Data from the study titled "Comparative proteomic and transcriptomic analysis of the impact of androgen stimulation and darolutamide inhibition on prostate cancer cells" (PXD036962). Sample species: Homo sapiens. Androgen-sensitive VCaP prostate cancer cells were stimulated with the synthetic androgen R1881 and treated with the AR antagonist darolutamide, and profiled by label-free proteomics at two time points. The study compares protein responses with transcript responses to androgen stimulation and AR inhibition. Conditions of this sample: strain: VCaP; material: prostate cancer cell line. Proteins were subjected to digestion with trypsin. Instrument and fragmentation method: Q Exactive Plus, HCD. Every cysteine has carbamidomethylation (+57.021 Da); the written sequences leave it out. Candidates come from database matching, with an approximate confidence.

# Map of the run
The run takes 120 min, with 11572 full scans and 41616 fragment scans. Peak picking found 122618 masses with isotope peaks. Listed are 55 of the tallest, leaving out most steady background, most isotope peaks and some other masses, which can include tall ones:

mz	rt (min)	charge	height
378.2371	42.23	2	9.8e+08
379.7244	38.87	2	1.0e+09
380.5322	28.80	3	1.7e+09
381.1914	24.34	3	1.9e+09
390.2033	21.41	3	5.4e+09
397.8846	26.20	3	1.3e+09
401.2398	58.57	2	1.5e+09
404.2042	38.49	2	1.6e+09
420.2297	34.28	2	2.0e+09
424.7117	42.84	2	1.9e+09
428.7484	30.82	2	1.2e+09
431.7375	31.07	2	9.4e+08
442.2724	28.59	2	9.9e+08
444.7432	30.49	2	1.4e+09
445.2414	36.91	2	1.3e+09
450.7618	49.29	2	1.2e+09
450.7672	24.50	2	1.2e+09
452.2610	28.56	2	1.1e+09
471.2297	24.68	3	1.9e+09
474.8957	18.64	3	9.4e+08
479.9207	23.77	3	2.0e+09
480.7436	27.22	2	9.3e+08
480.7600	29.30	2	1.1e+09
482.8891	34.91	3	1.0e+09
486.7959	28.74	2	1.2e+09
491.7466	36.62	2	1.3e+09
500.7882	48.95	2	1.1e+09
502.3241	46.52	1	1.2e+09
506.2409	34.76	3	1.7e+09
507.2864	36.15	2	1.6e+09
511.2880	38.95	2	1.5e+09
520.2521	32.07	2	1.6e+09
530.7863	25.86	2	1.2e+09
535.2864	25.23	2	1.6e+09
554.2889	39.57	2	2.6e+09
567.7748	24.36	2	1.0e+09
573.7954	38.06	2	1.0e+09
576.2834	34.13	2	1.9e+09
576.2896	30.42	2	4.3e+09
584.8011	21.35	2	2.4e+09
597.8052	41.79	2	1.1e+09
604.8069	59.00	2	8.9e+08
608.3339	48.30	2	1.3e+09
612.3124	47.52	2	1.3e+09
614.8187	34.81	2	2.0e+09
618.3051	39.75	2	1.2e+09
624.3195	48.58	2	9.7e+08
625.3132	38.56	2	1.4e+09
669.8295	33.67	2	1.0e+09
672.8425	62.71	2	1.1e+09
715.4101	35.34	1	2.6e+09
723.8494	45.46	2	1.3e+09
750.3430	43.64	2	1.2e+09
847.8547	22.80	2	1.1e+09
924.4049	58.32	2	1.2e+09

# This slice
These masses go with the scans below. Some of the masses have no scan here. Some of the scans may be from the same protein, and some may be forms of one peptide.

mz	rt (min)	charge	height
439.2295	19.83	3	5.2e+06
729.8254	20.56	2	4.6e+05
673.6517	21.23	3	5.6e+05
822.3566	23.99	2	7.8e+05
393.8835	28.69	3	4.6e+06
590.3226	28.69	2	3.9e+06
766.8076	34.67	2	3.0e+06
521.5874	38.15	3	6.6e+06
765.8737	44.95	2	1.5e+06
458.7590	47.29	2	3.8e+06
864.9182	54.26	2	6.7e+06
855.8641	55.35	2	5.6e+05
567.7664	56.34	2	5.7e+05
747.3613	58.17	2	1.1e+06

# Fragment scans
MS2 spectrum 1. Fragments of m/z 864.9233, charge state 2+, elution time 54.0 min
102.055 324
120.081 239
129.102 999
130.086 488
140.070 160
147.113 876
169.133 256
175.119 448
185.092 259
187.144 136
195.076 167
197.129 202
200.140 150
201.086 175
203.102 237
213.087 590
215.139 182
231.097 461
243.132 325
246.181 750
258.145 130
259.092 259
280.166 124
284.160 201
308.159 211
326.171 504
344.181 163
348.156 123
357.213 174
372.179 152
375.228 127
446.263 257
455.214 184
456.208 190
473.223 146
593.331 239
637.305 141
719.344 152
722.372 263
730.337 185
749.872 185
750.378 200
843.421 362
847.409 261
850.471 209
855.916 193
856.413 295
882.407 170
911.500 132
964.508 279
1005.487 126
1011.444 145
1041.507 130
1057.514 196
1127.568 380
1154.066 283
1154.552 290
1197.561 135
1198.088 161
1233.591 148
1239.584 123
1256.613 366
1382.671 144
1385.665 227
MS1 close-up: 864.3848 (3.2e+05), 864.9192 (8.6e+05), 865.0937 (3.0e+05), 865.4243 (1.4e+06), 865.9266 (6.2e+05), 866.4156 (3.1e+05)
Top candidate: ETLEEYNKEFAEVK (0.99)
Peak identities: 129.102 (y1-H2O) | 147.113 (y1) | 246.181 (y2) | 213.087 (b2-H2O) | 326.171 (b3-H2O) | 130.086 (y1-NH3) | 231.097 (b2) | 1127.568 (y9) | 1256.613 (y10) | 243.132 (int LE) | 102.055 (a1) | 856.413 (precursor-NH3^2) | 964.508 (y8) | 722.372 (y6) | 259.092 (int EE) | 446.263 (y4) | 593.331 (y5) | 120.081 (F immonium) | 203.102 (a2) | 1385.665 (y11) | 850.471 (y7) | 197.129 (int TL-H2O) | 750.378 (y12^2 isotope) | 855.916 (precursor-H2O^2) | 749.872 (y12^2) | 455.214 (b4-H2O) | 215.139 (int TL) | 201.086 (int AE) | 357.213 (y3-H2O) | 344.181 (b3) | 372.179 (int LEE) | 473.223 (b4) | 187.144 (int TL-CO) | 258.145 (int KE) | 375.228 (y3) | 348.156 (int EFA) | 1239.584 (y10-NH3)

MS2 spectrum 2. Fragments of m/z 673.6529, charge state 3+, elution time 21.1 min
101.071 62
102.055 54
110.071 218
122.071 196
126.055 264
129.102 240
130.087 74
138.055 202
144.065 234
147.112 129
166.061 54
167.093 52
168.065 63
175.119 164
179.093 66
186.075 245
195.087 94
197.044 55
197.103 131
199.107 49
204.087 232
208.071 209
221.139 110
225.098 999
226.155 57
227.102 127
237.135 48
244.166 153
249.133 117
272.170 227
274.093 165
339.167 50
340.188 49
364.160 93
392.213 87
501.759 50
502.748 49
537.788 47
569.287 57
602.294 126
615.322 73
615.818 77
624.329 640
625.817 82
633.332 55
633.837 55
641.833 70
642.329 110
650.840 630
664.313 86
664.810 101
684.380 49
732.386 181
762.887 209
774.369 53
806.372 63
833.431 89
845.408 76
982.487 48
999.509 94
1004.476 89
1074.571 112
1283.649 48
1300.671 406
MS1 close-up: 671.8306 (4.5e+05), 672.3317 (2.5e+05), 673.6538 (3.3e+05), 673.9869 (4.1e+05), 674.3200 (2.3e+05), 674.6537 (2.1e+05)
Top candidate: SHPELQTPKDSTGK plus O-linked sugar of composition HexNAc1NeuAc1 (+494.175 Da), site not determined (0.90)
Peak identities: 225.098 (b2) | 650.840 (y12^2) | 1300.671 (y12) | 186.075 (oxonium HexNAc-H2O) | 129.102 (y1-H2O) | 144.065 (oxonium HexNAc fragment) | 204.087 (oxonium HexNAc) | 110.071 (H immonium) | 762.887 (Y0^2) | 138.055 (oxonium HexNAc fragment) | 732.386 (y7) | 274.093 (oxonium NeuAc-H2O) | 197.103 (a2) | 147.112 (y1) | 227.102 (int PE) | 1074.571 (y10) | 642.329 (y12-NH3^2) | 364.160 (int HPE) | 833.431 (y8) | 392.213 (y4) | 130.087 (y1-NH3) | 641.833 (y12-H2O^2) | 168.065 (oxonium HexNAc-2H2O) | 101.071 (Q immonium) | 569.287 (int PELQT) | 226.155 (int PK) | 102.055 (E immonium) | 340.188 (int PEL) | 199.107 (int TP) | 1283.649 (y12-NH3) | 537.788 (y10^2)

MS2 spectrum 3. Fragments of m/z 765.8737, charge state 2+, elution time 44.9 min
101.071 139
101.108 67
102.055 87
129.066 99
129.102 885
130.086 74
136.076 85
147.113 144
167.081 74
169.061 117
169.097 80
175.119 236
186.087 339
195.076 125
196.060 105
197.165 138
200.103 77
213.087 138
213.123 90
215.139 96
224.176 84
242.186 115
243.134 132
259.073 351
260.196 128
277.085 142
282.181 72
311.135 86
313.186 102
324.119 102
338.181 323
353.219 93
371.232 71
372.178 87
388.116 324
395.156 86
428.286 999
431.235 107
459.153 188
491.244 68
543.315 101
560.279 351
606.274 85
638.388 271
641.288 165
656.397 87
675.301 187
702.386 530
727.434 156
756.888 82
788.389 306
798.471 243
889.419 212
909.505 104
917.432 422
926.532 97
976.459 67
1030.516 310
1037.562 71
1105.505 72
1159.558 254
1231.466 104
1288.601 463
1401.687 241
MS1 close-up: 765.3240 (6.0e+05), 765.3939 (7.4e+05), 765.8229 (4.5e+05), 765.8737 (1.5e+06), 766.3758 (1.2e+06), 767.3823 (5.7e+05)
Top candidate: EM(+15.99)EAQQAALDPALK (0.90)
Peak identities: 428.286 (y4) | 129.102 (y1-H2O) | 259.073 (b2-H2O) | 388.116 (b3-H2O) | 638.388 (y6-H2O) | 798.471 (y8) | 459.153 (b4-H2O) | 727.434 (y7) | 147.113 (y1) | 277.085 (b2) | 101.071 (Q immonium) | 213.087 (b2-CH4SO) | 260.196 (y2) | 242.186 (y2-H2O) | 909.505 (y9-NH3) | 543.315 (y5) | 926.532 (y9) | 102.055 (a1) | 656.397 (y6) | 130.086 (y1-NH3) | 282.181 (int PAL) | 1037.562 (y10-NH3) | 101.108 (K immonium)

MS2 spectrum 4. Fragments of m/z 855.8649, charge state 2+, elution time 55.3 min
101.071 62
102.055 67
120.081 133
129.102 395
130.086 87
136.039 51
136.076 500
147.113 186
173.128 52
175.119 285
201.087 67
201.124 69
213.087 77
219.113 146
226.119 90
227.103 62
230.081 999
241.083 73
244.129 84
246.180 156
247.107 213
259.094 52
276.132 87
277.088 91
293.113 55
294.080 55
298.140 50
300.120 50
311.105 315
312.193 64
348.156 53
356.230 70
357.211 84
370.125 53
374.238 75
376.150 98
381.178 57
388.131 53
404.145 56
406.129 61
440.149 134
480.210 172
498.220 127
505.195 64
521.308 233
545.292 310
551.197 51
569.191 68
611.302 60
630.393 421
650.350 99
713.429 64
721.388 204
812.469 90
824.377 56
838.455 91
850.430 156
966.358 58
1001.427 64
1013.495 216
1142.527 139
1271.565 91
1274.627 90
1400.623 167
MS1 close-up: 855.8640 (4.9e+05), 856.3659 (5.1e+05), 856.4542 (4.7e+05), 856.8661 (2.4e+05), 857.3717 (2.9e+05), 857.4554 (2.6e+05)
Top candidate: YM(+15.99)EEEYEAEFQVK (0.99)
Peak identities: 136.076 (Y immonium) | 129.102 (y1-H2O) | 311.105 (b2) | 521.308 (y4) | 1013.495 (y8) | 247.107 (b2-CH4SO) | 721.388 (y6) | 147.113 (y1) | 1400.623 (y11) | 850.430 (y7) | 246.180 (y2) | 1142.527 (y9) | 440.149 (b3) | 120.081 (F immonium) | 650.350 (y5) | 376.150 (b3-CH4SO) | 130.086 (y1-NH3) | 357.211 (y3-NH3) | 374.238 (y3) | 356.230 (y3-H2O) | 569.191 (b4) | 102.055 (E immonium) | 505.195 (b4-CH4SO) | 101.071 (Q immonium) | 406.129 (int M(+15.99)EE) | 348.156 (int AEF) | 551.197 (int EEEY)

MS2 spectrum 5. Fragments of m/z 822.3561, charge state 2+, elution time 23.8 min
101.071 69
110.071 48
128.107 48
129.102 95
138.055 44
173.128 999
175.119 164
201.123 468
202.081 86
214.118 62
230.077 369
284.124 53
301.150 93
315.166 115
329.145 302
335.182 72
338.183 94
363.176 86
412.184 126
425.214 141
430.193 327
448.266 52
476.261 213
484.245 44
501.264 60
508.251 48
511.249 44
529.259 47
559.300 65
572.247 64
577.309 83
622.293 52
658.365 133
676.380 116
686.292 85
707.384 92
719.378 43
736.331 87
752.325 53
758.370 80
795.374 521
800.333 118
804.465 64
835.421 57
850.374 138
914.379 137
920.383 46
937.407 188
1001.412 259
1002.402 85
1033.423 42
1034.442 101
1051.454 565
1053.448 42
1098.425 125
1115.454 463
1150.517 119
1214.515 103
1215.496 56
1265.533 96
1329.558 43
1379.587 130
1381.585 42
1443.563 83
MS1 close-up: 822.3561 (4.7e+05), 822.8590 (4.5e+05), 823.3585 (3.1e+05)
Top candidate: TVNDVNSNNNM(+15.99)SYR (0.99)
Peak identities: 173.128 (a2) | 1051.454 (y9-CH4SO) | 201.123 (b2) | 1115.454 (y9) | 230.077 (int ND) | 430.193 (b4) | 329.145 (int VND) | 1001.412 (y8) | 937.407 (y8-CH4SO) | 175.119 (y1) | 425.214 (y3) | 850.374 (y7-CH4SO) | 914.379 (y7) | 1379.587 (y12-CH4SO) | 412.184 (b4-H2O) | 1098.425 (y9-NH3) | 1150.517 (y10-CH4SO) | 800.333 (y6) | 315.166 (b3) | 1214.515 (y10) | 338.183 (y2) | 301.150 (int VNS) | 202.081 (int NS) | 686.292 (y5) | 572.247 (y4) | 214.118 (int VN) | 501.264 (a5) | 622.293 (y5-CH4SO) | 508.251 (y4-CH4SO) | 529.259 (b5) | 511.249 (b5-H2O) | 1329.558 (y11)

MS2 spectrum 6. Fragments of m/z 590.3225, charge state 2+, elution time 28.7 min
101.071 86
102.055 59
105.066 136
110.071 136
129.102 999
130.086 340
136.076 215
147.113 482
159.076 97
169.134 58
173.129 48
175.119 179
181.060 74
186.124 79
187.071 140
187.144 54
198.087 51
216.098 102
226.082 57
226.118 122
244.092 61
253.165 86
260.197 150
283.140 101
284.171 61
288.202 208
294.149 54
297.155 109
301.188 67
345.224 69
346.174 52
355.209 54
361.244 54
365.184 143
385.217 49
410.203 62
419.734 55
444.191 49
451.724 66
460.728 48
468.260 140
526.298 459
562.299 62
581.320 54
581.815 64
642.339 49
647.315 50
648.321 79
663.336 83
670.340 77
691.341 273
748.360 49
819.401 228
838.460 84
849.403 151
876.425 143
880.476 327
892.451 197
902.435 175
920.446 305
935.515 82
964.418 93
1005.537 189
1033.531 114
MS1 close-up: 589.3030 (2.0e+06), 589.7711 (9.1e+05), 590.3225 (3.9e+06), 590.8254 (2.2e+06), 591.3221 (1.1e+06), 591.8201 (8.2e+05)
Top candidate: IREYEQTLK (0.99)
Peak identities: 129.102 (y1-H2O) | 147.113 (y1) | 130.086 (y1-NH3) | 920.446 (b7) | 691.341 (b5) | 819.401 (b6) | 136.076 (Y immonium) | 892.451 (a7) | 1005.537 (a8) | 902.435 (b7-H2O) | 260.197 (y2) | 1033.531 (b8) | 101.071 (Q immonium) | 253.165 (b2-NH3) | 451.724 (b7-H2O^2) | 410.203 (b6^2) | 562.299 (b4) | 102.055 (E immonium) | 361.244 (y3) | 581.320 (precursor-H2O^2) | 346.174 (b5^2) | 460.728 (b7^2)

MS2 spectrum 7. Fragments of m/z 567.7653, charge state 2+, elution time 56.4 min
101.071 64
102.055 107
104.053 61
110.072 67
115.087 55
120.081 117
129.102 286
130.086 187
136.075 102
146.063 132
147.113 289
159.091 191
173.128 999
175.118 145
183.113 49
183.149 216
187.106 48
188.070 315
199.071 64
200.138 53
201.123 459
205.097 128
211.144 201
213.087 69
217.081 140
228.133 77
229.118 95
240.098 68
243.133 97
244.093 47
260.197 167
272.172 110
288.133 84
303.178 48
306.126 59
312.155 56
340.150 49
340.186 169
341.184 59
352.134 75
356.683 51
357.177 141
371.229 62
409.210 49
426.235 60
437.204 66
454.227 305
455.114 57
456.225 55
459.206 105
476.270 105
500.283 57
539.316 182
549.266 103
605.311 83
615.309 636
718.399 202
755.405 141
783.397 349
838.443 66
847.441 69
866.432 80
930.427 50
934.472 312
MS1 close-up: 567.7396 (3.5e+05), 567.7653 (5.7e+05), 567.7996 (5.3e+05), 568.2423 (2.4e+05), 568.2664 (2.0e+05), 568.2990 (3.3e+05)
Top candidate: TRLEDPAM(+15.99)W (0.99)
Peak identities: 615.309 (b5) | 783.397 (b7) | 159.091 (W immonium) | 755.405 (a7) | 205.097 (y1) | 102.055 (E immonium) | 288.133 (y2-CH4SO) | 866.432 (b8-CH4SO) | 352.134 (y2) | 104.053 (M immonium) | 500.283 (b4) | 456.225 (y4-CH4SO) | 356.683 (b6^2) | 930.427 (b8)
Probable co-eluting peptide: SLSELETDIK, 2+, precursor 567.80. Ions: 147.113 (y1) | 201.123 (b2) | 260.197 (y2) | 476.270 (y4) | 605.311 (y5) | 718.399 (y6) | 847.441 (y7) | 934.472 (y8)

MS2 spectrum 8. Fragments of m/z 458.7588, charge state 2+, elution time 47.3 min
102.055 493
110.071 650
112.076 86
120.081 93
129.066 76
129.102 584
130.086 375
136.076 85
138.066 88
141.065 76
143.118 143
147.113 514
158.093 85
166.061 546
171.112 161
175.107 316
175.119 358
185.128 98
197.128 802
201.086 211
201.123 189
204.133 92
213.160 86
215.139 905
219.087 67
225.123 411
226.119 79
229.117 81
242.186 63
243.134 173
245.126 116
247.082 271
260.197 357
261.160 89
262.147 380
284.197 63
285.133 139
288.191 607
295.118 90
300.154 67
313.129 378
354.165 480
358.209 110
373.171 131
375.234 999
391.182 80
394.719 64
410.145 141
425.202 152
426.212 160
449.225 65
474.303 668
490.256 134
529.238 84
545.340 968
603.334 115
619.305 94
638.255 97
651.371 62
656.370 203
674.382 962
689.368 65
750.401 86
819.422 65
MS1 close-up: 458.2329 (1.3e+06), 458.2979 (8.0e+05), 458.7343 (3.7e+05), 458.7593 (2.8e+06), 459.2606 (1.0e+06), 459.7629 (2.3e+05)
Top candidate: ELEAVLSR (0.99)
Peak identities: 375.234 (y3) | 545.340 (y5) | 674.382 (y6) | 215.139 (a2) | 474.303 (y4) | 102.055 (a1) | 354.165 (b3-H2O) | 225.123 (b2-H2O) | 175.119 (y1) | 201.086 (int EA) | 656.370 (y6-H2O) | 201.123 (int LS) | 243.134 (b2) | 171.112 (int AV) | 425.202 (b4-H2O) | 143.118 (int AV-CO) | 245.126 (y2-NH3) | 358.209 (y3-NH3) | 213.160 (int VL) | 158.093 (y1-NH3) | 300.154 (int EAV) | 284.197 (int AVL)

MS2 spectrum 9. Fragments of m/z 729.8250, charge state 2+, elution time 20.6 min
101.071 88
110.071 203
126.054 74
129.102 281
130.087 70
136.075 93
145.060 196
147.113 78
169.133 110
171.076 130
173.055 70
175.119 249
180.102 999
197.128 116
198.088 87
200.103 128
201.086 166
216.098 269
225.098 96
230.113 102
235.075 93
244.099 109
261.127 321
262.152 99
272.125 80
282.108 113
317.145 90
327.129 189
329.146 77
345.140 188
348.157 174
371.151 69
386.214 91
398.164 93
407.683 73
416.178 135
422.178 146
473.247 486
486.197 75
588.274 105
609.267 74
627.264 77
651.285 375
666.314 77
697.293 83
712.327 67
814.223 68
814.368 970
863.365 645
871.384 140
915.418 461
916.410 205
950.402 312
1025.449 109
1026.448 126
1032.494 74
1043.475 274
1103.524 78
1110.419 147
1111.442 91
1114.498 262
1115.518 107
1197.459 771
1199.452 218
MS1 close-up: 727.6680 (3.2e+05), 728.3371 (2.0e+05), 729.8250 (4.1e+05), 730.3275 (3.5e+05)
Top candidate: SGAEAQTPEDSPNR (0.99)
Peak identities: 814.368 (y7) | 473.247 (y4) | 915.418 (y8) | 1043.475 (y9) | 216.098 (b3) | 175.119 (y1) | 145.060 (b2) | 327.129 (b4-H2O) | 345.140 (b4) | 871.384 (b9) | 416.178 (b5) | 1026.448 (y9-NH3) | 588.274 (y5) | 398.164 (b5-H2O) | 386.214 (y3) | 317.145 (a4) | 101.071 (Q immonium) | 198.088 (b3-H2O) | 272.125 (int AEA) | 329.146 (int EAQ) | 407.683 (y7^2)

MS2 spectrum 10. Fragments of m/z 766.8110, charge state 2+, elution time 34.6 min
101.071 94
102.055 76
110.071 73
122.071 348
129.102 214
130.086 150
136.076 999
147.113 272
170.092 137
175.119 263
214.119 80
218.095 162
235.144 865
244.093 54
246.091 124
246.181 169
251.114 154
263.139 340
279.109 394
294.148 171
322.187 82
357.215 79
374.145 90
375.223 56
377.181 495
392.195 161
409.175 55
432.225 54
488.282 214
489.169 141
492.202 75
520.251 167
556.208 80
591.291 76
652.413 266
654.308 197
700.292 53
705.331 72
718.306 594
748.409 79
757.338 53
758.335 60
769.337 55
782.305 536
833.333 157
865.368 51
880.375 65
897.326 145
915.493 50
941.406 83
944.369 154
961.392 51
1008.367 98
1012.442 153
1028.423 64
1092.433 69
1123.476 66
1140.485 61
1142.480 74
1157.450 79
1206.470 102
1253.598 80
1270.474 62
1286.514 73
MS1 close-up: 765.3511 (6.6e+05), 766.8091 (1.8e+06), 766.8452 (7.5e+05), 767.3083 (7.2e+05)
Top candidate: YVNMQDPEM(+15.99)DM(+15.99)K (0.99)
Peak identities: 136.076 (Y immonium) | 235.144 (a2) | 718.306 (y6-CH4SO) | 782.305 (y6) | 377.181 (b3) | 263.139 (b2) | 147.113 (y1) | 129.102 (y1-H2O) | 294.148 (y2) | 218.095 (int NM-CO) | 833.333 (y7-CH4SO) | 130.086 (y1-NH3) | 897.326 (y7) | 246.091 (int NM) | 1206.470 (y10-CH4SO) | 1008.367 (y8-NH3) | 101.071 (Q immonium) | 556.208 (y4) | 214.119 (int VN) | 102.055 (E immonium) | 1092.433 (y9-CH4SO) | 1270.474 (y10) | 409.175 (y3) | 244.093 (int QD) | 961.392 (y8-CH4SO)

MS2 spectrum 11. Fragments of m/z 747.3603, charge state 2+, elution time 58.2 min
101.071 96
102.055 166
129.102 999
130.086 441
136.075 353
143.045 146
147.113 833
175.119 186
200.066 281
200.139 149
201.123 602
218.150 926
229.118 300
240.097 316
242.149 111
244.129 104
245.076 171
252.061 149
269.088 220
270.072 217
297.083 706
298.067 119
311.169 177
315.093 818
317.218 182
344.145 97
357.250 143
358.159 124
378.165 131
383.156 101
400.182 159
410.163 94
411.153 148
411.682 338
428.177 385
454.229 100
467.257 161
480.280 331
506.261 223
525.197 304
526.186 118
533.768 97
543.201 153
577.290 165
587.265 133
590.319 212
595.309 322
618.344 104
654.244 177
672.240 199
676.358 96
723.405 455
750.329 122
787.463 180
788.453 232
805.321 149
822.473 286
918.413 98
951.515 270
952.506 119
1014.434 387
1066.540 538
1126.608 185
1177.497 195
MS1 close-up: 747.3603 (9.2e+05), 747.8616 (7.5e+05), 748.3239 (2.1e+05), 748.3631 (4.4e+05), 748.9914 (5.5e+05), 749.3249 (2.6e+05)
Top candidate: (+27.99)-NGDLDEVKDYVAK (0.80)
Peak identities: 129.102 (y1-H2O) | 218.150 (y2) | 147.113 (y1) | 315.093 (b3) | 297.083 (b3-H2O) | 201.123 (y2-NH3) | 1066.540 (y9) | 723.405 (y6) | 130.086 (y1-NH3) | 1014.434 (b9) | 428.177 (b4) | 136.075 (Y immonium) | 480.280 (y4) | 595.309 (y5) | 525.197 (b5-H2O) | 229.118 (int DL) | 822.473 (y7) | 200.066 (b2) | 951.515 (y8) | 506.261 (int VKDY) | 590.319 (y10^2) | 672.240 (b6) | 1177.497 (b10) | 317.218 (y3) | 245.076 (int DE) | 102.055 (E immonium) | 467.257 (y8-H2O^2) | 400.182 (a4) | 543.201 (b5) | 200.139 (y2-H2O) | 411.153 (b4-NH3) | 143.045 (b1) | 378.165 (int DYV) | 358.159 (int LDE) | 298.067 (b3-NH3) | 244.129 (int KD) | 533.768 (y9^2) | 344.145 (int DLD) | 410.163 (b4-H2O)

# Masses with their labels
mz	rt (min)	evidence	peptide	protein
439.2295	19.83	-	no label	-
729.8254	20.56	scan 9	SGAEAQTPEDSPNR	TGOLN2
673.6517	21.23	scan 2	SHPELQTPKDSTGK and O-linked sugar of composition HexNAc1NeuAc1 (+494.175 Da), position not fixed by the fragments	TGOLN2
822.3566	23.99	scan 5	TVNDVNSNNNM(+15.99)SYR	ATF7IP
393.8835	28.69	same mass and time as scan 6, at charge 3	IREYEQTLK	CUX1
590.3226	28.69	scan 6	IREYEQTLK	CUX1
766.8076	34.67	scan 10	YVNMQDPEM(+15.99)DM(+15.99)K	NDUFS8
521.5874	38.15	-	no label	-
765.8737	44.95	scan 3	EM(+15.99)EAQQAALDPALK	CUX1
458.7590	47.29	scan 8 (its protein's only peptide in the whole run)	ELEAVLSR	MTFMT (rests on one peptide)
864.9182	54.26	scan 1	ETLEEYNKEFAEVK	CUX1
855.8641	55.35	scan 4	YM(+15.99)EEEYEAEFQVK	ATF7IP
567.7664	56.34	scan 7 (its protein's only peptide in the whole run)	TRLEDPAM(+15.99)W	NPY (rests on one peptide)
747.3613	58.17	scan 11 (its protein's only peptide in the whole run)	(+27.99)-NGDLDEVKDYVAK (uncertain)	MTPN, if the peptide is right (rests on one peptide)

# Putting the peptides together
- Scans 1, 3 and 6: 3 peptides of Homeobox protein cut-like 1 (CUX1, P39880). These scans cover residues 120-133, 146-154 and 716-729 of its 1505 residues.
- Scans 2 and 9: 2 peptides of Trans-Golgi network integral membrane protein 2 (TGOLN2, O43493). These scans cover residues 126-153 of its 437 residues.
- Scans 4 and 5: 2 peptides of Activating transcription factor 7-interacting protein 1 (ATF7IP, Q6VMQ6). These scans cover residues 572-584 and 677-690 of its 1270 residues.